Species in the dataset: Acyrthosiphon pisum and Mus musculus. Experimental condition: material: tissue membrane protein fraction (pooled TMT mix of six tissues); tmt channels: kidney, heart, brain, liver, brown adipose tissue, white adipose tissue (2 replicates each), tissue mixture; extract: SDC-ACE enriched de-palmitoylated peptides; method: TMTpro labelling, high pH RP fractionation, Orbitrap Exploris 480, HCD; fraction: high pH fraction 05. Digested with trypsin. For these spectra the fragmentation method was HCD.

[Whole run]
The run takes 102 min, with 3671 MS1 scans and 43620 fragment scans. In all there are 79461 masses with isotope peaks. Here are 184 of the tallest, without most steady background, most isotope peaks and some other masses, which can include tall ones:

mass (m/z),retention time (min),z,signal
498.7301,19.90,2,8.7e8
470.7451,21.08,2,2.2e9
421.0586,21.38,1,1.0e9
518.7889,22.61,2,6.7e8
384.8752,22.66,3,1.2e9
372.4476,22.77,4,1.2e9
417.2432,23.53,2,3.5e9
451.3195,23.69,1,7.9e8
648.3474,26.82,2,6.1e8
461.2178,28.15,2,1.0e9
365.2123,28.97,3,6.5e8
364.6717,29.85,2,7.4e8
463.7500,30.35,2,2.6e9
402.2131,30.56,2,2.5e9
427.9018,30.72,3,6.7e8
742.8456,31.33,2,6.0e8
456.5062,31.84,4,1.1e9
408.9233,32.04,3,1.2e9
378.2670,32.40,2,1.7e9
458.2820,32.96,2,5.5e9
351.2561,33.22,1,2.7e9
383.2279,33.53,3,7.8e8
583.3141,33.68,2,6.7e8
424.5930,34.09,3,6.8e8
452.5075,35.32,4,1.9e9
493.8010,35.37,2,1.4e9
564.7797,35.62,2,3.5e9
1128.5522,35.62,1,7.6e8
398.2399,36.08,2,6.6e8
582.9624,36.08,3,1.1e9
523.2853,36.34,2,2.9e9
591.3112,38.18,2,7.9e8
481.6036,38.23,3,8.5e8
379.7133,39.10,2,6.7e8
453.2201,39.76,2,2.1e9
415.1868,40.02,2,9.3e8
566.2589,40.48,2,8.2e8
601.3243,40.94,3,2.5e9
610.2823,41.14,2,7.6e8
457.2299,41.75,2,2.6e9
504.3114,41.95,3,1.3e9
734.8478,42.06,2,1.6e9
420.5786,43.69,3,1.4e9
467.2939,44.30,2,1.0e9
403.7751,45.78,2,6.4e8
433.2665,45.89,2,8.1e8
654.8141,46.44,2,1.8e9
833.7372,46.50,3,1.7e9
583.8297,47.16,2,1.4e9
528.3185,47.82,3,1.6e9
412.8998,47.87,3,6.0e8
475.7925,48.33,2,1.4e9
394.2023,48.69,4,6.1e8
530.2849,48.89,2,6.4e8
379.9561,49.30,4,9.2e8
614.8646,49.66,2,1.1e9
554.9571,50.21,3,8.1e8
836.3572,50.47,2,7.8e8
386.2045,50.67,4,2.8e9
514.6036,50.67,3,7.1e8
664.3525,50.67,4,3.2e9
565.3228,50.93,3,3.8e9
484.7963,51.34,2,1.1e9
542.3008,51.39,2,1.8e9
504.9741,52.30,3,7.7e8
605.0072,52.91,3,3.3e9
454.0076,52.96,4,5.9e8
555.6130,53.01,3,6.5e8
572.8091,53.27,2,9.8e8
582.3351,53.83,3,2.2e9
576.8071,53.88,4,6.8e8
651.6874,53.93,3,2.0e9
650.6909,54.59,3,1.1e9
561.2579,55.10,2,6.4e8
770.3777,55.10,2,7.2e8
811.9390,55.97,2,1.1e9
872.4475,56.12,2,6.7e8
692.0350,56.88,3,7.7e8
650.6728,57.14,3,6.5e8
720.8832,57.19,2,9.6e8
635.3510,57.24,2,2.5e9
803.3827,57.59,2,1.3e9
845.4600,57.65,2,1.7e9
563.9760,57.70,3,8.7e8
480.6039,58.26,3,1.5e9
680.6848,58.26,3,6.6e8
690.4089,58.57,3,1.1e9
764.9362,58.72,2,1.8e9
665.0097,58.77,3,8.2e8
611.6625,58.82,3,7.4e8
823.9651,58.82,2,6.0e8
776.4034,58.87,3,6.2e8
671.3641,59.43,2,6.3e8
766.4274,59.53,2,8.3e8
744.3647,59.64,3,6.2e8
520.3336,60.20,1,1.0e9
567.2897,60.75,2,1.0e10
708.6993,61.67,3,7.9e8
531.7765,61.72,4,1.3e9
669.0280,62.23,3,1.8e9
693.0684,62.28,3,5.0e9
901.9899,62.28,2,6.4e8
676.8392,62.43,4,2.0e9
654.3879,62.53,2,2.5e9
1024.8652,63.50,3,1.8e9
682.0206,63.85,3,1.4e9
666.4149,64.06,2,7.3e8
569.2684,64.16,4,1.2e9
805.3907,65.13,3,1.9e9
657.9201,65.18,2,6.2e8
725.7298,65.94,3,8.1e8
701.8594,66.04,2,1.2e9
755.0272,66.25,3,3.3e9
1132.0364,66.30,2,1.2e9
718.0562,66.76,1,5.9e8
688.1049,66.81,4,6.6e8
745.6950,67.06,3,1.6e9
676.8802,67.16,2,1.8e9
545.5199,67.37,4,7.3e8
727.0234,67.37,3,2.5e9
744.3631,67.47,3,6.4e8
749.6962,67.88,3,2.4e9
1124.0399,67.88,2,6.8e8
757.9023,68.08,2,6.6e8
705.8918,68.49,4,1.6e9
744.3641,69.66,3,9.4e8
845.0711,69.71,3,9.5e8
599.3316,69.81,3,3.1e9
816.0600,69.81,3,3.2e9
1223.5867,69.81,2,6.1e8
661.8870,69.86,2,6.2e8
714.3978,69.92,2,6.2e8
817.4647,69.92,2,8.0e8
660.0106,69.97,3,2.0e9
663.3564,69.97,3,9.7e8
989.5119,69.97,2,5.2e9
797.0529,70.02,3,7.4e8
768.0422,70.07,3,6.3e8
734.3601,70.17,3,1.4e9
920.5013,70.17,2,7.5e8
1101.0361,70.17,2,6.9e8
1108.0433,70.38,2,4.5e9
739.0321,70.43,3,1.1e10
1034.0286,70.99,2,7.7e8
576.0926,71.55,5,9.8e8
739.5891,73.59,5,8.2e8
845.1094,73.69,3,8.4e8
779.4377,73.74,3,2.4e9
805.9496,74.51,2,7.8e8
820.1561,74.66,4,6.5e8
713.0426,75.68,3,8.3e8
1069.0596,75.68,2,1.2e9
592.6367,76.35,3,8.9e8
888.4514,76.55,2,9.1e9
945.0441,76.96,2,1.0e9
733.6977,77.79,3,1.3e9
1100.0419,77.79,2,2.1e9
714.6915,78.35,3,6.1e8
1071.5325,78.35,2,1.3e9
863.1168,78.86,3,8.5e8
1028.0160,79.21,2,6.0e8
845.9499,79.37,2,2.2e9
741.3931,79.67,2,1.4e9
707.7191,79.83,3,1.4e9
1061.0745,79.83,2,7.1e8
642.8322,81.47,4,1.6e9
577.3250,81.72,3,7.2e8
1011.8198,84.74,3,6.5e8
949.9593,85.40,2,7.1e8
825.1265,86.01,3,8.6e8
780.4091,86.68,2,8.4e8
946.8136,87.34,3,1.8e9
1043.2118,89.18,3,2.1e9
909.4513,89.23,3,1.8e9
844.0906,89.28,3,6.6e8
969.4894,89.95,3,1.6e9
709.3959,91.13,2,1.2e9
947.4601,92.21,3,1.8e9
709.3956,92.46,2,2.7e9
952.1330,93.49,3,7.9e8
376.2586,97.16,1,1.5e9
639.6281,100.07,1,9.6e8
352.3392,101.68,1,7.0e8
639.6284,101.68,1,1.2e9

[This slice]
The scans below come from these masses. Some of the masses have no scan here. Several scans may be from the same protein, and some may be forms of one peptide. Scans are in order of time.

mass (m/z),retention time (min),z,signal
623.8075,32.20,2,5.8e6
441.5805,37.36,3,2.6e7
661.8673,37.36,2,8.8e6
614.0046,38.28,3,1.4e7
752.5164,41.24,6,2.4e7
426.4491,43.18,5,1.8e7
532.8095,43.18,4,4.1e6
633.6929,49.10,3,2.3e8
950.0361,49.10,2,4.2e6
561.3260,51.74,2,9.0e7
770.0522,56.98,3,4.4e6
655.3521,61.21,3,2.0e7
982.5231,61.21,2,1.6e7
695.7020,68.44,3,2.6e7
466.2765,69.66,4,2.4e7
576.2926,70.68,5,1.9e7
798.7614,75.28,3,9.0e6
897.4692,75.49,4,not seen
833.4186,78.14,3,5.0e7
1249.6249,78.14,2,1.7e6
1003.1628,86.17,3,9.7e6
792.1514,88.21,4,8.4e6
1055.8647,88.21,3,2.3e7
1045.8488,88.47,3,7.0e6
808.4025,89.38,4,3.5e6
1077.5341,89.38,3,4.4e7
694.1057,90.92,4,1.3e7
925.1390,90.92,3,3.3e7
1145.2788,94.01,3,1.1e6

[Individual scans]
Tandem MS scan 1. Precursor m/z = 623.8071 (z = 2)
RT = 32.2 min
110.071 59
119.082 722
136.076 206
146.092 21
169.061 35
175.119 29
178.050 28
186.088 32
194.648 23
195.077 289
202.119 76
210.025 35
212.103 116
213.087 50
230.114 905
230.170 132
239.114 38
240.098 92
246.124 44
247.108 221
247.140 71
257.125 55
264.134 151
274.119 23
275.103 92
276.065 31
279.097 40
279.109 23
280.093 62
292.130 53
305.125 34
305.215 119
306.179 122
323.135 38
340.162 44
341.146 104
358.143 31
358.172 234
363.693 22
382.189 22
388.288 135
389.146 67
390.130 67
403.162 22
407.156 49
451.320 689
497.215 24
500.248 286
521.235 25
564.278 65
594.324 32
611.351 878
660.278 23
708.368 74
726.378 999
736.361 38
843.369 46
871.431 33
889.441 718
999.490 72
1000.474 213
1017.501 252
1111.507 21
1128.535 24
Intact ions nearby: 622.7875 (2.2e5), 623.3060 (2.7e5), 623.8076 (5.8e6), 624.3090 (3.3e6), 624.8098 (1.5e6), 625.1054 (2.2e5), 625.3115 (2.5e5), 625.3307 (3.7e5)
Shortlist:
* TQQYDC[+57.0215]K[+304.2071] | 0.99
Source protein: Breakpoint cluster region protein (Bcr, Q6PAJ1)
Marked peaks: Imm-Y 136.076, a2 202.119, b2-H2O 212.103, b2-NH3 213.087, b2 230.114, QQ internal 257.125, QY-CO internal 264.134, DC[+57.0215] internal 276.065, YD internal 279.097, QY internal 292.130, whole tag 305.215, b3-H2O 340.162, b3-NH3 341.146, b3 358.172, QYD internal 407.156, y1 451.320, y5-H2O²⁺ 500.248, b4 521.235, y6-H2O²⁺ 564.278, y2-NH3 594.324, y2 611.351, y3-H2O 708.368, y3 726.378, y4-H2O 871.431, y4 889.441, y5-H2O 999.490, y5-NH3 1000.474, y5 1017.501, y6-NH3 1128.535

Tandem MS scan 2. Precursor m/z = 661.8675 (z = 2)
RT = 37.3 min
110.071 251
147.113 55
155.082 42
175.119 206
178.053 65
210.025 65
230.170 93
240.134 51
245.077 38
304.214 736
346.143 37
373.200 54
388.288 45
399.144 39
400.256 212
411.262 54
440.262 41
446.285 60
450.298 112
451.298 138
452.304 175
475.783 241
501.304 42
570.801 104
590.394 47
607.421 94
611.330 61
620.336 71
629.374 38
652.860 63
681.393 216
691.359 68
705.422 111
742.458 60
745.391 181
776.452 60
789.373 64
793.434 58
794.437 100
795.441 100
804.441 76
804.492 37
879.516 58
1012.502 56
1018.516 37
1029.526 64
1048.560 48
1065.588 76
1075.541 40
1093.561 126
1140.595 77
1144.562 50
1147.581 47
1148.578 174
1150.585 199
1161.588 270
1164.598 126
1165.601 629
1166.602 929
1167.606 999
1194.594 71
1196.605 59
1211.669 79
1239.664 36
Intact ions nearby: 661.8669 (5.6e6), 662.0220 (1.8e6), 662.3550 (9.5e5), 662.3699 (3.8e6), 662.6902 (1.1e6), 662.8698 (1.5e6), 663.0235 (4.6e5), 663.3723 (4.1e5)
Shortlist:
* GSIDEVDK[+304.2071]R | 0.90
Source protein: 26S proteasome non-ATPase regulatory subunit 13 (Psmd13, Q9WVJ2)
Marked peaks: y1 175.119, b3-H2O 240.134, y4²⁺ 411.262, y5²⁺ 475.783, y2-NH3 590.394, y2 607.421, p-H2O²⁺ 652.860, y3-NH3 705.422, y4-NH3 804.492, y6-NH3 1048.560, y6 1065.588

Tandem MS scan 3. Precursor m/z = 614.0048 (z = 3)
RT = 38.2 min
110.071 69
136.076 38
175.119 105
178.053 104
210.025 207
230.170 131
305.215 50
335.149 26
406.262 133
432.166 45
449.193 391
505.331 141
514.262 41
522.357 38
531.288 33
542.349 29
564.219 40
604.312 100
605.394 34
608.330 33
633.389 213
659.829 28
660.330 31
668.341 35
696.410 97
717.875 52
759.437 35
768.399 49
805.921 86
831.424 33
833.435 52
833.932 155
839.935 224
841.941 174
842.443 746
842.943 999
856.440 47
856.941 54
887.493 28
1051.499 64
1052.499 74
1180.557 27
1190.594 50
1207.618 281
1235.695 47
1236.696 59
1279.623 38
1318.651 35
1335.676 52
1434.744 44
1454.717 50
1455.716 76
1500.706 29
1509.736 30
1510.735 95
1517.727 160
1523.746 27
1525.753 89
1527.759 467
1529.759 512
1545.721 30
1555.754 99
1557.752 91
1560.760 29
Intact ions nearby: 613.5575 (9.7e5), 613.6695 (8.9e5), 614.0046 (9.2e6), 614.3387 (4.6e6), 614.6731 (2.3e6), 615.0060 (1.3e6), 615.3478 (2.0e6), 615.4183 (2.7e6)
Shortlist:
* [+304.2071]-TVQPNK[+304.2071]DNC[+57.0215]R | 0.99
Source protein: RAS protein activator like 2 (Rasal2, E9PW37)
Marked peaks: y1 175.119, whole tag 305.215, y2 335.149, b1 406.262, y3-NH3 432.166, y3 449.193, b2 505.331, y4 564.219, y7²⁺ 604.312, a3 605.394, p-NH3³⁺ 608.330, b3 633.389, y8-NH3²⁺ 659.829, y8-NH3²⁺ 13C 660.330, y8²⁺ 668.341, b7²⁺ 696.410, y9²⁺ 717.875, PNK[+304.2071]D internal 759.437, y7-NH3 1190.594, y7 1207.618, y8-NH3 1318.651, y8 1335.676, y9 1434.744

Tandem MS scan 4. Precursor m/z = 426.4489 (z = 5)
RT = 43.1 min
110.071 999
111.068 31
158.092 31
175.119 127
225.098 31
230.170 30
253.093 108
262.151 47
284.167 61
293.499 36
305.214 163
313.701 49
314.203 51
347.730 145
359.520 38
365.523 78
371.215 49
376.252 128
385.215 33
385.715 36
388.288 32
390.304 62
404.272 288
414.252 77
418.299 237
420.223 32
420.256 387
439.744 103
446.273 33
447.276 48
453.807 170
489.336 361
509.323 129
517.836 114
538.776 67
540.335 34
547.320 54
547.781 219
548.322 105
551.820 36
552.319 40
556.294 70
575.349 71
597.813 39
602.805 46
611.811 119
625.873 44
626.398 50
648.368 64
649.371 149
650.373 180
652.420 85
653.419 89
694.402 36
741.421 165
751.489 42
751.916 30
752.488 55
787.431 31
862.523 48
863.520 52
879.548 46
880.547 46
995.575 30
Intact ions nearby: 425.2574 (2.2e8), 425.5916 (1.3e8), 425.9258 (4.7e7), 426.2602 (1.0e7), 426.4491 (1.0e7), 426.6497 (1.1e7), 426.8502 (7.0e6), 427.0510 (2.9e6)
Shortlist:
* [+304.2071]-LAHDHTDQVIK[+304.2071]SR | 0.99
Source protein: Cytochrome P450 4A12A (Cyp4a12a, Q91WL5) (or a close relative)
Marked peaks: Imm-H 110.071, y1-NH3 158.092, y1 175.119, HD-CO internal 225.098, HD internal 253.093, y2 262.151, b5³⁺ 293.499, whole tag 305.214, b3²⁺ 313.701, y3²⁺ 347.730, b7³⁺ 365.523, b4²⁺ 371.215, a1 390.304, y4²⁺ 404.272, b1 418.299, b5²⁺ 439.744, y5²⁺ 453.807, b2 489.336, y6-NH3²⁺ 509.323, y6²⁺ 517.836, b7-H2O²⁺ 538.776, b7²⁺ 547.781, y7²⁺ 575.349, b8-H2O²⁺ 602.805, b8²⁺ 611.811, y8²⁺ 625.873, b3 626.398, y9²⁺ 694.402, b4 741.421, y10²⁺ 751.916

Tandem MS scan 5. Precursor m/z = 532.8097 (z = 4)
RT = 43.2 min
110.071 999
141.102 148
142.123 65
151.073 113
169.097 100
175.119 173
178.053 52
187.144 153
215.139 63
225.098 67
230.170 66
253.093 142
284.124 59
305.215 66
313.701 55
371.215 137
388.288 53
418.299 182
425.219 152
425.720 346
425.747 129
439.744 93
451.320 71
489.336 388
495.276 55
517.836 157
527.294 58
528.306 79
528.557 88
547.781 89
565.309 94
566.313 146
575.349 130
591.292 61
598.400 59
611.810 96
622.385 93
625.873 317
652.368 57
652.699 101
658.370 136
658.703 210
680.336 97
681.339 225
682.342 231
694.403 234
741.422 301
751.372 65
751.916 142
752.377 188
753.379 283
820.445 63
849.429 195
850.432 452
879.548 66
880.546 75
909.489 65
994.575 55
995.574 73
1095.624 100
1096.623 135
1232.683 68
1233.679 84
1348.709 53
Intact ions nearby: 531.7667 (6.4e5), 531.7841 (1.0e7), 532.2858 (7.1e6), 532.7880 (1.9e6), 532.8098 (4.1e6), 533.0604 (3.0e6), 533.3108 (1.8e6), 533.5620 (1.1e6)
Same neutral mass as scan 4, at another charge and at about the same time. Shared peaks include scan 4's b7²⁺, b8²⁺, y1, y6²⁺, y7²⁺, y8²⁺, y9²⁺ and y10²⁺.
Shortlist:
* [+304.2071]-LAHDHTDQVIK[+304.2071]SR | 0.99
Source protein: Cytochrome P450 4A12A (Cyp4a12a, Q91WL5) (or a close relative)
Marked peaks: Imm-H 110.071, y1 175.119, HD-CO internal 225.098, HD internal 253.093, whole tag 305.215, b3²⁺ 313.701, b4²⁺ 371.215, b1 418.299, b5²⁺ 439.744, b2 489.336, y6²⁺ 517.836, p-H2O⁴⁺ 528.306, p-NH3⁴⁺ 528.557, b7²⁺ 547.781, y7²⁺ 575.349, a3 598.400, b8²⁺ 611.810, y8²⁺ 625.873, y9²⁺ 694.403, b4 741.422, y10²⁺ 751.916, y11²⁺ 820.445

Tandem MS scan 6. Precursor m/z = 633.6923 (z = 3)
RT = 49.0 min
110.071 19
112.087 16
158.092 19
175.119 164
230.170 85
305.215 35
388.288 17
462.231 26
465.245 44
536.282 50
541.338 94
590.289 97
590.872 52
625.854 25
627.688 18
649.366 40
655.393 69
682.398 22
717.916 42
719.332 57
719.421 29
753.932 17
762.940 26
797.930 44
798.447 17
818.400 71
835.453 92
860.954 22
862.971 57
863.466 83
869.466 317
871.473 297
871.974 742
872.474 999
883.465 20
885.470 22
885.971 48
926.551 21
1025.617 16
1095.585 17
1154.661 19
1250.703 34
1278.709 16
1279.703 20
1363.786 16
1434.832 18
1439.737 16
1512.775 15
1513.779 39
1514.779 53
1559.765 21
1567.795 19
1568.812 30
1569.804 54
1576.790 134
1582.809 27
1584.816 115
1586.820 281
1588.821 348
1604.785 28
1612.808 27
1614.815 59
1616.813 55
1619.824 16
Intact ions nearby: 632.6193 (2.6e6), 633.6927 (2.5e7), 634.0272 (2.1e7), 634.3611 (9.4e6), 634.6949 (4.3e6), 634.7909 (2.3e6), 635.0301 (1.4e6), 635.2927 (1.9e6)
Shortlist:
* [+304.2071]-C[+57.0215]AIK[+304.2071]VEQSAER | 0.99
Source protein: AP-1 complex subunit beta-1 (Ap1b1, O35643) (or a close relative)
Marked peaks: Imm-R-NH3 112.087, y1-NH3 158.092, y1 175.119, whole tag 305.215, y4 462.231, b1 465.245, b2 536.282, b4²⁺ 541.338, y5 590.289, b5²⁺ 590.872, y8²⁺ 625.854, p-H2O³⁺ 627.688, b3 649.366, b6²⁺ 655.393, y9²⁺ 682.398, y10²⁺ 717.916, y6 719.332, b7²⁺ 719.421, b8-H2O²⁺ 753.932, b8²⁺ 762.940, y7 818.400, b10²⁺ 862.971, b10²⁺ 13C 863.466, y8 1250.703, y9 1363.786, y10 1434.832

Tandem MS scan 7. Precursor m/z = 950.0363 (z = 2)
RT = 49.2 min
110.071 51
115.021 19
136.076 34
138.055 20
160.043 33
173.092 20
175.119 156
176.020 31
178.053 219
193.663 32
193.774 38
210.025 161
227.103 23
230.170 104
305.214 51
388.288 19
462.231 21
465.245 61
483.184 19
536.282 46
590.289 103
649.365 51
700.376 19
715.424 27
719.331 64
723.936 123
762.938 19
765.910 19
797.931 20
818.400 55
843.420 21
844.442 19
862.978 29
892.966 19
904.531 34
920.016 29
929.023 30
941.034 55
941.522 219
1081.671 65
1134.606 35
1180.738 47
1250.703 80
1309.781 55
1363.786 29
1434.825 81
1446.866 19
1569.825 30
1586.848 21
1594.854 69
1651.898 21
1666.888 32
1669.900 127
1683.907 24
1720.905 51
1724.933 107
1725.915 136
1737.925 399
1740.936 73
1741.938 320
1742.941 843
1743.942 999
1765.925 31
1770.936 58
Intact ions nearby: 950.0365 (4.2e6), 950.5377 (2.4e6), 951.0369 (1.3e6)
The same neutral mass as scan 6, in a different charge state and at about the same time. Shared peaks include scan 6's y1, y4, y5, y6, y7, y8, y9 and y10.
Shortlist:
* [+304.2071]-C[+57.0215]AIK[+304.2071]VEQSAER | 0.99
Source protein: AP-1 complex subunit beta-1 (Ap1b1, O35643) (or a close relative)
Marked peaks: y1 175.119, whole tag 305.214, y4 462.231, b1 465.245, b2 536.282, y5 590.289, b3 649.365, y6 719.331, b8²⁺ 762.938, y7 818.400, b10²⁺ 862.978, p-H2O²⁺ 941.034, p-NH3²⁺ 941.522, b4 1081.671, b5 1180.738, y8 1250.703, b6 1309.781, y9 1363.786, y10 1434.825

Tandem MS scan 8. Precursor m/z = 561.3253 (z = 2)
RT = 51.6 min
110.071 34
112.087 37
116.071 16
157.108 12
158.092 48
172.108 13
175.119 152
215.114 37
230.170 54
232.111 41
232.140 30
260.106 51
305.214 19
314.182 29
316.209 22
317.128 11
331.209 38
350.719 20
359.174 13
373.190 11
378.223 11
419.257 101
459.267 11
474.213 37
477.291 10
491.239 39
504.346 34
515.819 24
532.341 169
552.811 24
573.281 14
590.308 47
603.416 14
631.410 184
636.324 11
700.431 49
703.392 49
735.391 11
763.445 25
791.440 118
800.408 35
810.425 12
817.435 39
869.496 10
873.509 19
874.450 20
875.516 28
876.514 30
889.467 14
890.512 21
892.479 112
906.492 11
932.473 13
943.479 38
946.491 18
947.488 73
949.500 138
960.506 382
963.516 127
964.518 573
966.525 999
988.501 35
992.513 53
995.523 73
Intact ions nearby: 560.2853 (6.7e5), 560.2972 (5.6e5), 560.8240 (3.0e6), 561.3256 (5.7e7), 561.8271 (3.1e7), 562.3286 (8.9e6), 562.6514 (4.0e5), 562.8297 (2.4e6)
Shortlist:
* [+304.2071]-NIVC[+57.0215]VGR | 0.99
Source protein: Oxaloacetate tautomerase FAHD1, mitochondrial (Fahd1, Q8R0F8)
Marked peaks: Imm-R-NH3 112.087, y1-H2O 157.108, y1-NH3 158.092, y1 175.119, y2-NH3 215.114, y2 232.140, whole tag 305.214, y3-NH3 314.182, C[+57.0215]VG internal 317.128, y3 331.209, VC[+57.0215]V internal 359.174, IVC[+57.0215] internal 373.190, b1 419.257, y4-NH3 474.213, y4 491.239, a2 504.346, b2 532.341, p-NH3²⁺ 552.811, y5-NH3 573.281, y5 590.308, a3 603.416, b3 631.410, y6 703.392, a4 763.445, b4 791.440, b5 890.512

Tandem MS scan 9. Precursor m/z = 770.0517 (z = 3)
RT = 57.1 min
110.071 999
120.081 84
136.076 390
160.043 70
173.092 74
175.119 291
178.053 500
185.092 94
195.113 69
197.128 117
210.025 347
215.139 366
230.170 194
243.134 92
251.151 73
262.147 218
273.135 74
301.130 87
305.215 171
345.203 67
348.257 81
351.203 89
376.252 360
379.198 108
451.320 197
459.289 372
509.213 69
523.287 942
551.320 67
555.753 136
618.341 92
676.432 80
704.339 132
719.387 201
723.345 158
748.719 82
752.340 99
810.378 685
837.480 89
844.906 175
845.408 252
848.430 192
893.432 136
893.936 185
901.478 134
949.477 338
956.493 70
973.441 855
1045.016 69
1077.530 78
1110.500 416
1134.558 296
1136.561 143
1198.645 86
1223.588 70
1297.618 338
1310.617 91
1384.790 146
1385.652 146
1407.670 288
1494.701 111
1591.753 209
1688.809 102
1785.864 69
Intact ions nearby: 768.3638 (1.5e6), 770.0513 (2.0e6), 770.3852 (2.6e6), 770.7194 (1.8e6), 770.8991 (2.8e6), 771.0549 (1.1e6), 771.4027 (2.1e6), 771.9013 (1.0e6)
Shortlist:
* [+304.2071]-AM[+15.9949]PPPSPSLHYSTLSC[+57.0215]SR | 0.99
Source protein: Protein shisa-7 (Shisa7, Q8C3Q5)
Marked peaks: Imm-H 110.071, Imm-Y 136.076, y1 175.119, PS internal 185.092, PP internal 195.113, TL-H2O internal 197.128, TL internal 215.139, LH internal 251.151, HY-CO internal 273.135, HY internal 301.130, whole tag 305.215, a1 348.257, b1 376.252, PPPS internal 379.198, b2-CH4SO 459.289, y4 509.213, b2 523.287, y9²⁺ 555.753, y12²⁺ 704.339, y6 723.345, p-CH4SO³⁺ 748.719, y7 810.378, b6-CH4SO 837.480, y15²⁺ 844.906, y15²⁺ 13C 845.408, y16²⁺ 893.432, y16²⁺ 13C 893.936, b6 901.478, y8 973.441, y9 1110.500, b9 1198.645, y10 1223.588, y11 1310.617, y12 1407.670, y13 1494.701, y14 1591.753, y15 1688.809, y16 1785.864

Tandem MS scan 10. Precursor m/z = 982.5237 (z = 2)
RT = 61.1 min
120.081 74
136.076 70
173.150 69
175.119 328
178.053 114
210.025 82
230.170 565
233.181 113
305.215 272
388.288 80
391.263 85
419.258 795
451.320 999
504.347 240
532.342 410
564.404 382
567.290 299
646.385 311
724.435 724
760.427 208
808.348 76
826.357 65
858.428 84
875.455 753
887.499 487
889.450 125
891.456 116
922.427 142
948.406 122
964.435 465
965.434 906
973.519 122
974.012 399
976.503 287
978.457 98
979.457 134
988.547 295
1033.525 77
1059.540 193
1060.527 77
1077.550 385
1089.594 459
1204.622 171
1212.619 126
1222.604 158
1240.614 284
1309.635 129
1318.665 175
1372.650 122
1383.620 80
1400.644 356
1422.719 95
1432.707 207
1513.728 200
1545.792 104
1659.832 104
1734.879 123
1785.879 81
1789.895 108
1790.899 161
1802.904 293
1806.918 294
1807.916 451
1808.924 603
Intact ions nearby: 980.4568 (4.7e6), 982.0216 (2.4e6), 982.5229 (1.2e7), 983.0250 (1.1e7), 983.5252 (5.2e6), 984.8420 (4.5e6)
Shortlist:
* [+304.2071]-NINNDTTYC[+57.0215]IK[+304.2071] | 0.99
Source protein: Endoribonuclease LACTB2 (Lactb2, Q99KR3)
Marked peaks: Imm-Y 136.076, whole tag 305.215, a1 391.263, b1 419.258, y1 451.320, a2 504.347, b2 532.342, y2 564.404, b3 646.385, y3 724.435, b4 760.427, b5-NH3 858.428, b5 875.455, y4 887.499, p-H2O²⁺ 973.519, p-NH3²⁺ 974.012, b6 976.503, y5 988.547, b7-H2O 1059.540, b7-NH3 1060.527, b7 1077.550, y6 1089.594, y7 1204.622, a8 1212.619, b8-H2O 1222.604, b8 1240.614, y8 1318.665, a9 1372.650, b9-NH3 1383.620, b9 1400.644, y9 1432.707, b10 1513.728, y10 1545.792

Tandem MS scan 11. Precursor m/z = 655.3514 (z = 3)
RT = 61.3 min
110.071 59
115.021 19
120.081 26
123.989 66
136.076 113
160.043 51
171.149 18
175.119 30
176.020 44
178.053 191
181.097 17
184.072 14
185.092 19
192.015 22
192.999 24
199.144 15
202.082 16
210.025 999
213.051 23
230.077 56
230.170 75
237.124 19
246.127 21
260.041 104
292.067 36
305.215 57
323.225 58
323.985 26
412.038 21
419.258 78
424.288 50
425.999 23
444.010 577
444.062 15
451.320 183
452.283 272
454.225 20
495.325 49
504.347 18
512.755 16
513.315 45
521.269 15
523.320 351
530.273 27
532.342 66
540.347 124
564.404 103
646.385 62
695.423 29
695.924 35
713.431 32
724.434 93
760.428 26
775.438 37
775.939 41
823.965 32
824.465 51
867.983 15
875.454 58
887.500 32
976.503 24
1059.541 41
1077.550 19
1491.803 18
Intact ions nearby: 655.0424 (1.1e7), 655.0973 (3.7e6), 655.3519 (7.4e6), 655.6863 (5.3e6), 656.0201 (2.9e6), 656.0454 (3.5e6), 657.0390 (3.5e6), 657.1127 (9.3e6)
Same neutral mass as scan 10, in a different charge state and at about the same time. Recurring here: scan 10's b4, b5, b6, b7, y1, y2, y3 and y4.
Shortlist:
* [+304.2071]-NINNDTTYC[+57.0215]IK[+304.2071] | 0.99
Source protein: Endoribonuclease LACTB2 (Lactb2, Q99KR3)
Marked peaks: Imm-Y 136.076, whole tag 305.215, b1 419.258, y1 451.320, a2 504.347, b2 532.342, y2 564.404, b3 646.385, y3 724.434, b4 760.428, b5 875.454, y4 887.500, b6 976.503, b7-H2O 1059.541, b7 1077.550

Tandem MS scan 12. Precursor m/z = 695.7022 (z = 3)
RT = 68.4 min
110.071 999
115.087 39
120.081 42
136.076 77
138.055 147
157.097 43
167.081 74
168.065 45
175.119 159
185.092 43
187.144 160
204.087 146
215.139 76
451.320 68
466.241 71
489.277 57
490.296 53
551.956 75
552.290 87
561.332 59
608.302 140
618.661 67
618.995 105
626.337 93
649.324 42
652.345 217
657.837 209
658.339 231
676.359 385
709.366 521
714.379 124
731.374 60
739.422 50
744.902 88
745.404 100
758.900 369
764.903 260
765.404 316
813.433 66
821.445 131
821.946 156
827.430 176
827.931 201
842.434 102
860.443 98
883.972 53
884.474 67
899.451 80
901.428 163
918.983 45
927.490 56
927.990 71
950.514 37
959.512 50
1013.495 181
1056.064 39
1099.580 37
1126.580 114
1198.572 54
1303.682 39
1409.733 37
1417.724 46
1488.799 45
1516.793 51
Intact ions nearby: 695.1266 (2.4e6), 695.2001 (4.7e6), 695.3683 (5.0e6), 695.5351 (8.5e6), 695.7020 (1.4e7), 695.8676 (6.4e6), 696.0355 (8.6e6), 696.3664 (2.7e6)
Shortlist:
* [+304.2071]-ANADPSVINC[+57.0215]LHNLSR | 0.99
Source protein: GATOR1 complex protein NPRL3 (Nprl3, Q8VIJ8)
Marked peaks: Imm-H 110.071, y1 175.119, y4 489.277, b2 490.296, b3 561.332, y5 626.337, b4 676.359, y6 739.422, b6-H2O 842.434, b6 860.443, y7 899.451, b7 959.512, y8 1013.495, y9 1126.580, y12 1409.733

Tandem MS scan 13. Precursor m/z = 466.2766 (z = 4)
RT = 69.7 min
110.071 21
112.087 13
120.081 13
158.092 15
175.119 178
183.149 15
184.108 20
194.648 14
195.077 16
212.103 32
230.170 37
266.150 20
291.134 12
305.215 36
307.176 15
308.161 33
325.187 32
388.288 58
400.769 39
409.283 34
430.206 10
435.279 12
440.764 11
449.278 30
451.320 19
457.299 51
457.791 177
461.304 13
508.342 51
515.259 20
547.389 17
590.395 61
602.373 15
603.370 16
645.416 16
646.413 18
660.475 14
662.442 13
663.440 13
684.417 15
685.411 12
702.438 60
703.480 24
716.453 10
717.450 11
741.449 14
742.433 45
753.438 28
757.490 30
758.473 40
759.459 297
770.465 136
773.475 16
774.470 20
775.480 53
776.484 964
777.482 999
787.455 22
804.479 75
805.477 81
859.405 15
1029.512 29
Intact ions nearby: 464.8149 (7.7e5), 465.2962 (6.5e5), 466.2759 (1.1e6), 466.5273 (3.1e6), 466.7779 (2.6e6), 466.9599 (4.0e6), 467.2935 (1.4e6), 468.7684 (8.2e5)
Shortlist:
* NLHHEVELGVLLGK[+304.2071] | 0.60
Source protein: Oxaloacetate tautomerase FAHD1, mitochondrial (Fahd1, Q8R0F8), if the peptide is right
Marked peaks: Imm-H 110.071, whole tag 305.215, b7²⁺ 430.206, y1 451.320, y2 508.342, b9²⁺ 515.259, b7 859.405, b9 1029.512

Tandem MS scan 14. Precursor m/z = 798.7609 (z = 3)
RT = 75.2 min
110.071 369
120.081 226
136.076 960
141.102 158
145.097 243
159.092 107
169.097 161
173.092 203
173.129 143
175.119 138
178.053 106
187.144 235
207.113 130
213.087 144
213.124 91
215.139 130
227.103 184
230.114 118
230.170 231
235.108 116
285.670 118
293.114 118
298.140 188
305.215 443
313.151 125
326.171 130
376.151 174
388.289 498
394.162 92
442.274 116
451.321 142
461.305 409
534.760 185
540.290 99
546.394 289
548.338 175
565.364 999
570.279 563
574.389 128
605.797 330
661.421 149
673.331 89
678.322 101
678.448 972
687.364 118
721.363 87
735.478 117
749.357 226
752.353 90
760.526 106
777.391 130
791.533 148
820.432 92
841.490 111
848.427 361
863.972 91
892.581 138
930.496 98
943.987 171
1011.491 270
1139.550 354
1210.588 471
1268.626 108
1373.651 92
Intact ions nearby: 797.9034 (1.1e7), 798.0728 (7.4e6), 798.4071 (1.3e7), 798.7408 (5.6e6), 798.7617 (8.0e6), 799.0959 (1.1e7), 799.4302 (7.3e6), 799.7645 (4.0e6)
Shortlist:
* APEVSQHVYQAYETILK[+304.2071]N | 0.99
Source protein: AP-1 complex subunit beta-1 (Ap1b1, O35643)
Marked peaks: Imm-H 110.071, Imm-Y 136.076, a2 141.102, b2 169.097, TI-CO internal 187.144, AY-CO internal 207.113, TI internal 215.139, PE internal 227.103, AY internal 235.108, YE internal 293.114, b3 298.140, whole tag 305.215, PEV internal 326.171, YET-H2O internal 376.151, YET internal 394.162, LK[+304.2071] internal 546.394, y2-NH3 548.338, y2 565.364, b10²⁺ 570.279, b11²⁺ 605.797, y3-NH3 661.421, b12-H2O²⁺ 678.322, y3 678.448, a7 721.363, b7 749.357, TILK[+304.2071] internal 760.526, y4 791.533, a8 820.432, b8 848.427, y5 892.581, b9 1011.491, b10 1139.550, b11 1210.588, b12 1373.651

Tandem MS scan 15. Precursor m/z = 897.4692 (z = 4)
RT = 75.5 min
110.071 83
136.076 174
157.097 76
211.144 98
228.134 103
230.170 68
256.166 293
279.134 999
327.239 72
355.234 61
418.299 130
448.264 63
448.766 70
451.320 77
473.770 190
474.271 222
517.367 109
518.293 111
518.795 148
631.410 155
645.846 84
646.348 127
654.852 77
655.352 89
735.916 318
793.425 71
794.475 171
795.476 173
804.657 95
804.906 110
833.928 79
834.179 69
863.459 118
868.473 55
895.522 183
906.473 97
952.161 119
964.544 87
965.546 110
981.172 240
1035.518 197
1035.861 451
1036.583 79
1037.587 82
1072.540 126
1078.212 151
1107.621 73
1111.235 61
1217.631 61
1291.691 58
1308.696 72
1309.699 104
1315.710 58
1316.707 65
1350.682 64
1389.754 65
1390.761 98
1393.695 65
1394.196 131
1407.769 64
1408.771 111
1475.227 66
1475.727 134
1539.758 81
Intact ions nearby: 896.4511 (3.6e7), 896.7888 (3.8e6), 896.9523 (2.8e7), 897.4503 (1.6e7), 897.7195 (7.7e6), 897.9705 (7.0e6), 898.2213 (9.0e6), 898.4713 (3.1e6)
Shortlist:
* VGVVQYSHEGTFEAIRLDDERVNSLSSFK[+304.2071] | 0.90
Source protein: Collagen alpha-2(VI) chain (Col6a2, Q02788)
Marked peaks: Imm-H 110.071, Imm-Y 136.076, b2 157.097, b3 256.166, a4 327.239, b4 355.234, y1 451.320, y10²⁺ 735.916, y11²⁺ 793.425, y20³⁺ 863.459, y21³⁺ 906.473, y22³⁺ 952.161, y23³⁺ 981.172, y24³⁺ 1035.518, y24³⁺ 13C 1035.861, y25³⁺ 1078.212, y26³⁺ 1111.235, y21-NH3²⁺ 1350.682

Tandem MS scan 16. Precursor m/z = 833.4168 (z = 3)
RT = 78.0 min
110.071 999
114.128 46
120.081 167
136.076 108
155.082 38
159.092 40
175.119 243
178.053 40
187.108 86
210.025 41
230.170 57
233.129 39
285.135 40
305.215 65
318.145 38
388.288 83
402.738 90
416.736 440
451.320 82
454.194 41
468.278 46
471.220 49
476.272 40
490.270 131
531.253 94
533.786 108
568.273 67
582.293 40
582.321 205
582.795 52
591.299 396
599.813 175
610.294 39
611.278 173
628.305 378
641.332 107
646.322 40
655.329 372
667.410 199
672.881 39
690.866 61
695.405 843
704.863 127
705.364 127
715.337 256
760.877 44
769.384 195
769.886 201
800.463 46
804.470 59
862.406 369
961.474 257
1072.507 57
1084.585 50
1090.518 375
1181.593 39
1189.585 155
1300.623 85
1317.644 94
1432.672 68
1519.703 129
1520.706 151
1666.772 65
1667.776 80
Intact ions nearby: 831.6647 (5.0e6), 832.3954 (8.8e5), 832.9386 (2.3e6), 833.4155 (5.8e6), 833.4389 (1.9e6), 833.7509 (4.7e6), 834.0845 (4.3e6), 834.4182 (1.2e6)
Shortlist:
* [+304.2071]-YGGLHFSDQVEVFSPPGSDR | 0.99
Source protein: Collagen alpha-2(VI) chain (Col6a2, Q02788)
Marked peaks: Imm-H 110.071, Imm-F 120.081, Imm-Y 136.076, PG internal 155.082, y1 175.119, HF internal 285.135, whole tag 305.215, b5²⁺ 416.736, PPGSD internal 454.194, b1 468.278, b6²⁺ 490.270, y5 531.253, b7²⁺ 533.786, b8-H2O²⁺ 582.293, b3 582.321, b8-H2O²⁺ 13C 582.795, b8²⁺ 591.299, y6-H2O 610.294, y6-NH3 611.278, y6 628.305, b9-H2O²⁺ 646.322, b9²⁺ 655.329, a4 667.410, b4 695.405, b10²⁺ 704.863, b10²⁺ 13C 705.364, y7 715.337, b11-NH3²⁺ 760.877, b11²⁺ 769.384, b11²⁺ 13C 769.886, y8 862.406, y9 961.474, y10-H2O 1072.507, y10 1090.518, b8 1181.593, y11 1189.585, y12-NH3 1300.623, y12 1317.644, y13 1432.672, y14 1519.703, y14 13C 1520.706, y15 1666.772, y15 13C 1667.776

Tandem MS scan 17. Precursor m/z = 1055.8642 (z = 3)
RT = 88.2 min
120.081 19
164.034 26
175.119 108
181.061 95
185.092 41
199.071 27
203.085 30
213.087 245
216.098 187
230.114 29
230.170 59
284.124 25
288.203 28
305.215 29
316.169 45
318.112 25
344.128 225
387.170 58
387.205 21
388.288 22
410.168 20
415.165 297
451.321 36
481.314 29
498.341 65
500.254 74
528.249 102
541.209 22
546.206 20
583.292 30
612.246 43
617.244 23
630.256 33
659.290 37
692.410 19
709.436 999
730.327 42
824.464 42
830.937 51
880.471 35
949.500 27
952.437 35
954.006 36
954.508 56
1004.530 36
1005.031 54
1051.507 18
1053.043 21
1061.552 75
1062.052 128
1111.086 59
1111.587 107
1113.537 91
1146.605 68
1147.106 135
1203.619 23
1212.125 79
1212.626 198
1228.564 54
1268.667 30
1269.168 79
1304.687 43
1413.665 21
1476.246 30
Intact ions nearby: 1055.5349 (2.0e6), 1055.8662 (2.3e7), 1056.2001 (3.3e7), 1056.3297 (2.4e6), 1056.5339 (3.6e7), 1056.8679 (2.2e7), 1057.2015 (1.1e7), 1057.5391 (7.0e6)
Shortlist:
* SQPDMAIMAVNTFVK[+304.2071]DC[+57.0215]EDPNPLIR | 0.99
Source protein: AP-1 complex subunit beta-1 (Ap1b1, O35643)
Marked peaks: Imm-F 120.081, y1 175.119, PD-CO internal 185.092, b2-NH3 199.071, MA internal 203.085, PD internal 213.087, b2 216.098, y2 288.203, whole tag 305.215, MAI internal 316.169, DMA internal 318.112, PDM internal 344.128, AIMA internal 387.205, b4-H2O 410.168, PDMA internal 415.165, y4-NH3 481.314, y4 498.341, PDMAI internal 528.249, b5-H2O 541.209, b6-H2O 612.246, b6 630.256, PDMAIM internal 659.290, y6-NH3 692.410, y6 709.436, y7 824.464, y11²⁺ 830.937, y12²⁺ 880.471, y13²⁺ 954.006, y13²⁺ 13C 954.508, y14²⁺ 1004.530, y14²⁺ 13C 1005.031, y15-NH3²⁺ 1053.043, y15²⁺ 1061.552, y15²⁺ 13C 1062.052, y16²⁺ 1111.086, y16²⁺ 13C 1111.587, y9 1113.537, y17²⁺ 1146.605, y17²⁺ 13C 1147.106, y18-NH3²⁺ 1203.619, y18²⁺ 1212.125, y18²⁺ 13C 1212.626, y10 1228.564, y19²⁺ 1268.667, y19²⁺ 13C 1269.168

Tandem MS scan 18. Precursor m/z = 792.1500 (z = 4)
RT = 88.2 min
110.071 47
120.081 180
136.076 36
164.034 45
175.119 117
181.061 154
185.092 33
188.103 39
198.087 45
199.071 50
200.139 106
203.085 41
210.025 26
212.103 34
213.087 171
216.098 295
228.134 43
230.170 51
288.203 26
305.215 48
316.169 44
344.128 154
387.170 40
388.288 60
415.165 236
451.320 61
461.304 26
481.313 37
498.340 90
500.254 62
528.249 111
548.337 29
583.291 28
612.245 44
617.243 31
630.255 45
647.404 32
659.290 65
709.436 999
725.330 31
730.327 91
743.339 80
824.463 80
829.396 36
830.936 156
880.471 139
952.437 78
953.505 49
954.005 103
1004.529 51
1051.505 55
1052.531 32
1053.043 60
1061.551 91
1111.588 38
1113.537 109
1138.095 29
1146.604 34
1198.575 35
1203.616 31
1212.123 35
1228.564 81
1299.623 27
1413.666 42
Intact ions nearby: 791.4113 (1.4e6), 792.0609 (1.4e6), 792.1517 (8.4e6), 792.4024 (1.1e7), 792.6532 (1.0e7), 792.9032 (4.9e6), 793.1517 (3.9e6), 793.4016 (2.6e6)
The same neutral mass as scan 17, in a different charge state and at about the same time. Shared peaks include that scan's y10, y11²⁺, y12²⁺, y13²⁺, y14²⁺, y15²⁺, y17²⁺ and y18²⁺.
Shortlist:
* SQPDMAIMAVNTFVK[+304.2071]DC[+57.0215]EDPNPLIR | 0.99
Source protein: AP-1 complex subunit beta-1 (Ap1b1, O35643)
Marked peaks: Imm-F 120.081, y1 175.119, PD-CO internal 185.092, a2 188.103, b2-H2O 198.087, b2-NH3 199.071, MA internal 203.085, PN internal 212.103, PD internal 213.087, b2 216.098, y2 288.203, whole tag 305.215, MAI internal 316.169, PDM internal 344.128, PDMA internal 415.165, y4-NH3 481.313, y4 498.340, PDMAI internal 528.249, K[+304.2071]D internal 548.337, b6-H2O 612.245, b6 630.255, VK[+304.2071]D internal 647.404, PDMAIM internal 659.290, y6 709.436, b7-H2O 725.330, b7 743.339, y7 824.463, y11²⁺ 830.936, y12²⁺ 880.471, y8 953.505, y13²⁺ 954.005, y14²⁺ 1004.529, y15-NH3²⁺ 1053.043, y15²⁺ 1061.551, y9 1113.537, y17-NH3²⁺ 1138.095, y17²⁺ 1146.604, y18-NH3²⁺ 1203.616, y18²⁺ 1212.123, y10 1228.564

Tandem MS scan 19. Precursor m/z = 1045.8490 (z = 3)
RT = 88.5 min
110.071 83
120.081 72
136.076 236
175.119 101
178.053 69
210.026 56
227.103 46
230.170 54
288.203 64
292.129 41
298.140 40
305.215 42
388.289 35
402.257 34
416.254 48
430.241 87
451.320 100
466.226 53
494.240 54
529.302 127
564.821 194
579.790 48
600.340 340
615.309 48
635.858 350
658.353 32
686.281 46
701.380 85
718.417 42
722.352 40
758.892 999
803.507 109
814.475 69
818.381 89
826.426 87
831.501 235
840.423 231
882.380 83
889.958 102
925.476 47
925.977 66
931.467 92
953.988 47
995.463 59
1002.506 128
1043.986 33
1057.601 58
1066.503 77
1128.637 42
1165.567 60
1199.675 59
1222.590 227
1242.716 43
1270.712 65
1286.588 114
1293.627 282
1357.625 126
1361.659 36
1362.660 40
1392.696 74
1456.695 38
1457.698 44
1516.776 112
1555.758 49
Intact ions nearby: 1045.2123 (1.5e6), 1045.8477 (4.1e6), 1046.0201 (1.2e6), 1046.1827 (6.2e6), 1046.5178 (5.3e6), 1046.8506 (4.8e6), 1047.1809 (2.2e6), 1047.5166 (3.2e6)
Shortlist:
* [+304.2071]-RGEAIPEAAAMDYVAGYALC[+57.0215]LDM[+15.9949]TAR | 0.99
Source protein: Oxaloacetate tautomerase FAHD1, mitochondrial (Fahd1, Q8R0F8)
Marked peaks: Imm-Y 136.076, y1 175.119, PE internal 227.103, AGY internal 292.129, PEA internal 298.140, whole tag 305.215, b5²⁺ 416.254, y4-CH4SO 430.241, y4 494.240, b7²⁺ 529.302, b8²⁺ 564.821, b9²⁺ 600.340, b10²⁺ 635.858, y6-CH4SO 658.353, b11²⁺ 701.380, b4 718.417, y6 722.352, b12²⁺ 758.892, a5 803.507, b5-NH3 814.475, y7-CH4SO 818.381, b5 831.501, b13²⁺ 840.423, y7 882.380, b14²⁺ 889.958, b15²⁺ 925.476, b15²⁺ 13C 925.977, y8-CH4SO 931.467, b16²⁺ 953.988, y8 995.463, y9-CH4SO 1002.506, b7 1057.601, y9 1066.503, b8 1128.637, y10-CH4SO 1165.567, b9 1199.675, y11-CH4SO 1222.590, a10 1242.716, b10 1270.712, y11 1286.588, y12-CH4SO 1293.627, y12 1357.625, y13-CH4SO 1392.696, y13 1456.695, y13 13C 1457.698, b12 1516.776, y14-CH4SO 1555.758

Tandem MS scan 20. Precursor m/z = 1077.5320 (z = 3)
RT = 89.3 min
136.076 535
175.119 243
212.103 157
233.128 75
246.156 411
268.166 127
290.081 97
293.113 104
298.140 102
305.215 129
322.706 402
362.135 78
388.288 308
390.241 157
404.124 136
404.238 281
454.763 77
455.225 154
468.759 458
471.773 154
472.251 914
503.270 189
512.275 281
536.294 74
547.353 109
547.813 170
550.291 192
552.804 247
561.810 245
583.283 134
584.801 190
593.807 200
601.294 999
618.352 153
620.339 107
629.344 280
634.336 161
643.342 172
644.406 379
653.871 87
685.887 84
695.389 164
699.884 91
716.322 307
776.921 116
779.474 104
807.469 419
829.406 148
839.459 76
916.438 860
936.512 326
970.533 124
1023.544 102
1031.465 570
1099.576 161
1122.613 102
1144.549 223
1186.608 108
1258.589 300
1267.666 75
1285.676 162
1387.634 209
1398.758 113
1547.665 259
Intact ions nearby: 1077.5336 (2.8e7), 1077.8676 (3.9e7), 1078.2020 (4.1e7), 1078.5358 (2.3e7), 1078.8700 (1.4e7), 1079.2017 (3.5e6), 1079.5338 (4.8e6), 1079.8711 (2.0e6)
Shortlist:
* YPNK[+304.2071]YESVIATLC[+57.0215]ENLDSLDEPEAR | 0.99
Source protein: AP-1 complex subunit beta-1 (Ap1b1, O35643)
Marked peaks: Imm-Y 136.076, y1 175.119, PN internal 212.103, a2 233.128, y2 246.156, C[+57.0215]E internal 290.081, YE internal 293.113, PEA internal 298.140, whole tag 305.215, C[+57.0215]EN internal 404.124, b4²⁺ 404.238, y4-NH3 455.225, y4 472.251, NK[+304.2071] internal 547.353, b6²⁺ 550.291, y5-H2O 583.283, b7-H2O²⁺ 584.801, b7²⁺ 593.807, y5 601.294, b8-H2O²⁺ 634.336, b8²⁺ 643.342, PNK[+304.2071] internal 644.406, b9²⁺ 699.884, y6 716.322, b11-H2O²⁺ 776.921, a4 779.474, b4 807.469, y7 829.406, NK[+304.2071]YE internal 839.459, y8 916.438, PNK[+304.2071]YE internal 936.512, b5 970.533, PNK[+304.2071]YES internal 1023.544, y9 1031.465, b6 1099.576, y10 1144.549, b7 1186.608, y11 1258.589, b8-H2O 1267.666, b8 1285.676, y12 1387.634, b9 1398.758, y13 1547.665

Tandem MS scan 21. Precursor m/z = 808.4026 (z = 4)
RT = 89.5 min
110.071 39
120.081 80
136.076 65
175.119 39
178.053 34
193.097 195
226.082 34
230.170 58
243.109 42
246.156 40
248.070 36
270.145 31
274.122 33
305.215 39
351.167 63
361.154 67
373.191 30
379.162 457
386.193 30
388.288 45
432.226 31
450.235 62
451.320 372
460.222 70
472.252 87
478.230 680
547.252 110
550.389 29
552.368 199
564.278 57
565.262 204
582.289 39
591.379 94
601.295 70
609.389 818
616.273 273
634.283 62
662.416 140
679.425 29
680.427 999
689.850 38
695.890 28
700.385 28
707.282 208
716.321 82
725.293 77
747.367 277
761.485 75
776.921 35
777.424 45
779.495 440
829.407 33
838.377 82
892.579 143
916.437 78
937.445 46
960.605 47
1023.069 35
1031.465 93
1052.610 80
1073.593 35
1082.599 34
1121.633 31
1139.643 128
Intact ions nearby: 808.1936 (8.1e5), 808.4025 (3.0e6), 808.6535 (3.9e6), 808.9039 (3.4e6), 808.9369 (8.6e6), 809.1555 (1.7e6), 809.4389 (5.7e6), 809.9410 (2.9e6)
The same neutral mass as scan 20, at another charge and at about the same time. Shared peaks include that scan's y1, y2, y4, y5, y6, y7, y8 and y9.
Shortlist:
* YPNK[+304.2071]YESVIATLC[+57.0215]ENLDSLDEPEAR | 0.90
Source protein: AP-1 complex subunit beta-1 (Ap1b1, O35643)
Marked peaks: Imm-Y 136.076, y1 175.119, y2 246.156, whole tag 305.215, y4 472.252, y5 601.295, y6 716.321, b11-H2O²⁺ 776.921, b11-H2O²⁺ 13C 777.424, y7 829.407, y8 916.437, y9 1031.465

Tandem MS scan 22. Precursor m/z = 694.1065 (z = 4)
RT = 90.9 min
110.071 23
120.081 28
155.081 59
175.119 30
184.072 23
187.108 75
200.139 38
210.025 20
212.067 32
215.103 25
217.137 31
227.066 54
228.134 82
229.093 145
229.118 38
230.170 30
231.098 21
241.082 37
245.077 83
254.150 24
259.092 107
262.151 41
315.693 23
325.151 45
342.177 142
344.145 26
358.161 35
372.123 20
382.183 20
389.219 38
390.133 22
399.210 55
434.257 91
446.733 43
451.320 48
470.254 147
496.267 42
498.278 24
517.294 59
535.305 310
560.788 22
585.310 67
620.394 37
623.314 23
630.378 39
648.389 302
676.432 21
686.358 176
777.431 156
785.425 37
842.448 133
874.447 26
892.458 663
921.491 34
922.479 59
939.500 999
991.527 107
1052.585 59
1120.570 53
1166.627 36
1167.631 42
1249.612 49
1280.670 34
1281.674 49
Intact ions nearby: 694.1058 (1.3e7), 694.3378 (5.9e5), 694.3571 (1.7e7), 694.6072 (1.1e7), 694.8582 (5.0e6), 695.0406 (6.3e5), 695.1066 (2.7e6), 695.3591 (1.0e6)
Shortlist:
* [+304.2071]-ETIEDVEEMLNNLPGVTSVHSR | 0.99
Source protein: 26S proteasome non-ATPase regulatory subunit 13 (Psmd13, Q9WVJ2)
Marked peaks: Imm-H 110.071, PG internal 155.081, y1 175.119, SV internal 187.108, LN-CO internal 200.139, DV internal 215.103, ED-H2O internal 227.066, LN internal 228.134, NN internal 229.093, VE internal 229.118, EE-CO internal 231.098, EE-H2O internal 241.082, ED internal 245.077, PGV internal 254.150, EE internal 259.092, y2 262.151, LNN internal 342.177, EDV internal 344.145, IED internal 358.161, EEM-H2O internal 372.123, y3-NH3 382.183, EEM internal 390.133, y3 399.210, b1 434.257, y9²⁺ 470.254, y4 498.278, b2-H2O 517.294, b2 535.305, y5 585.310, a3 620.394, b3-H2O 630.378, b3 648.389, y6 686.358, b4 777.431, y7 785.425, y8 842.448, b5-H2O 874.447, b5 892.458, y9-H2O 921.491, y9-NH3 922.479, y9 939.500, b6 991.527, y10 1052.585, b7 1120.570, y11 1166.627, y11 13C 1167.631, b8 1249.612, y12 1280.670, y12 13C 1281.674

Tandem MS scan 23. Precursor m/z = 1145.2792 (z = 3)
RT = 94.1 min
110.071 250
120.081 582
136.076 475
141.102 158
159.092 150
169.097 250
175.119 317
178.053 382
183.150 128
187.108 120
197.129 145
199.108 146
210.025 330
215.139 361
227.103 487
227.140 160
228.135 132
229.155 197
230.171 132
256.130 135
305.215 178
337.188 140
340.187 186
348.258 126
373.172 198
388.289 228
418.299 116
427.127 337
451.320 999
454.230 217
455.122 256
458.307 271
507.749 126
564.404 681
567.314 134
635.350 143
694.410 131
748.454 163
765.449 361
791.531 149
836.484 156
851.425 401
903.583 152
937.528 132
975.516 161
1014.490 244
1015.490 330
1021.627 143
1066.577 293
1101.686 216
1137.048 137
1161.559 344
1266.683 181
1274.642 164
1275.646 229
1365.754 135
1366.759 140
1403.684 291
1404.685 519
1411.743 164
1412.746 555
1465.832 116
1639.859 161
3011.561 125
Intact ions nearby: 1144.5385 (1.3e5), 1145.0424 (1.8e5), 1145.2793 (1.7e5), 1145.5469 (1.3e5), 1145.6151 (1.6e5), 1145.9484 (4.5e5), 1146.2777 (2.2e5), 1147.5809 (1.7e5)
Shortlist:
* [+304.2071]-C[+57.0215]VASEYFLEPEINLVTENTENILK[+304.2071] | 0.90
Source protein: Voltage-dependent calcium channel gamma-7 subunit (Cacng7, P62956)
Marked peaks: Imm-F 120.081, Imm-Y 136.076, whole tag 305.215, LEP internal 340.187, y1 451.320, PEIN internal 454.230, y2 564.404, PEINL internal 567.314, b3 635.350, y4 791.531, b5 851.425, b6 1014.490, y6 1021.627, b7 1161.559, b8 1274.642, b8 13C 1275.646, y9 1365.754, y9 13C 1366.759, b9 1403.684

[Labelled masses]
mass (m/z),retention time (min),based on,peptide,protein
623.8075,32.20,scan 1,TQQYDC[+57.0215]K[+304.2071],Bcr
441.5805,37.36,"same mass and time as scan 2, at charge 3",GSIDEVDK[+304.2071]R,Psmd13
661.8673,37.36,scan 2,GSIDEVDK[+304.2071]R,Psmd13
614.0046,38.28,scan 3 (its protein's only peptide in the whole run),[+304.2071]-TVQPNK[+304.2071]DNC[+57.0215]R,Rasal2 (rests on one peptide)
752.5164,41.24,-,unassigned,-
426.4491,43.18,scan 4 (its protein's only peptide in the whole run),[+304.2071]-LAHDHTDQVIK[+304.2071]SR,Cyp4a12a (or a close relative) (rests on one peptide)
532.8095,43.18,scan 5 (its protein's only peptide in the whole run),[+304.2071]-LAHDHTDQVIK[+304.2071]SR,Cyp4a12a (or a close relative) (rests on one peptide)
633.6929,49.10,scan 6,[+304.2071]-C[+57.0215]AIK[+304.2071]VEQSAER,Ap1b1 (or a close relative)
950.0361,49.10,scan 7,[+304.2071]-C[+57.0215]AIK[+304.2071]VEQSAER,Ap1b1 (or a close relative)
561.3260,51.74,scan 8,[+304.2071]-NIVC[+57.0215]VGR,Fahd1
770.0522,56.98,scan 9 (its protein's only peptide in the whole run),[+304.2071]-AM[+15.9949]PPPSPSLHYSTLSC[+57.0215]SR,Shisa7 (rests on one peptide)
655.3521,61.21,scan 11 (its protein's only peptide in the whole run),[+304.2071]-NINNDTTYC[+57.0215]IK[+304.2071],Lactb2 (rests on one peptide)
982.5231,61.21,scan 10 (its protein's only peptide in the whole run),[+304.2071]-NINNDTTYC[+57.0215]IK[+304.2071],Lactb2 (rests on one peptide)
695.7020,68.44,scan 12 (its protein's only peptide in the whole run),[+304.2071]-ANADPSVINC[+57.0215]LHNLSR,Nprl3 (rests on one peptide)
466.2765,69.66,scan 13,NLHHEVELGVLLGK[+304.2071] (uncertain),"Fahd1, if the peptide is right"
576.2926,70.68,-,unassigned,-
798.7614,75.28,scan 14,APEVSQHVYQAYETILK[+304.2071]N,Ap1b1
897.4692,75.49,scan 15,VGVVQYSHEGTFEAIRLDDERVNSLSSFK[+304.2071],Col6a2
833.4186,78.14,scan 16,[+304.2071]-YGGLHFSDQVEVFSPPGSDR,Col6a2
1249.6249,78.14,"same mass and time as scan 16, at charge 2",[+304.2071]-YGGLHFSDQVEVFSPPGSDR,Col6a2
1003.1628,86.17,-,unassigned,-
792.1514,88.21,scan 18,SQPDMAIMAVNTFVK[+304.2071]DC[+57.0215]EDPNPLIR,Ap1b1
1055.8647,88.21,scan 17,SQPDMAIMAVNTFVK[+304.2071]DC[+57.0215]EDPNPLIR,Ap1b1
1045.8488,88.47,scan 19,[+304.2071]-RGEAIPEAAAMDYVAGYALC[+57.0215]LDM[+15.9949]TAR,Fahd1
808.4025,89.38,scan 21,YPNK[+304.2071]YESVIATLC[+57.0215]ENLDSLDEPEAR,Ap1b1
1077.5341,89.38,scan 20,YPNK[+304.2071]YESVIATLC[+57.0215]ENLDSLDEPEAR,Ap1b1
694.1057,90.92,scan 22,[+304.2071]-ETIEDVEEMLNNLPGVTSVHSR,Psmd13
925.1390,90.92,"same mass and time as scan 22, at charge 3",[+304.2071]-ETIEDVEEMLNNLPGVTSVHSR,Psmd13
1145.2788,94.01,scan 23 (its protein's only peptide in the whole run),[+304.2071]-C[+57.0215]VASEYFLEPEINLVTENTENILK[+304.2071],Cacng7 (rests on one peptide)

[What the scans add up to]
- Scans 2 and 22: 2 peptides of 26S proteasome non-ATPase regulatory subunit 13 (Psmd13, Q9WVJ2). These scans cover residues 133-154 and 322-330 of its 376 residues.
- Scans 6, 7, 14, 17, 18, 20 and 21: 4 peptides of AP-1 complex subunit beta-1 (Ap1b1, O35643). These scans cover residues 79-103, 380-390, 421-445 and 926-943 of its 943 residues. 1 of the peptides could also come from a close relative.
- Scans 8 and 19: 2 peptides of Oxaloacetate tautomerase FAHD1, mitochondrial (Fahd1, Q8R0F8). These scans cover residues 16-22 and 78-103 of its 221 residues. Scan 13 may belong here too.
- Scans 15 and 16: 2 peptides of Collagen alpha-2(VI) chain (Col6a2, Q02788). These scans cover residues 111-130 and 675-703 of its 1034 residues.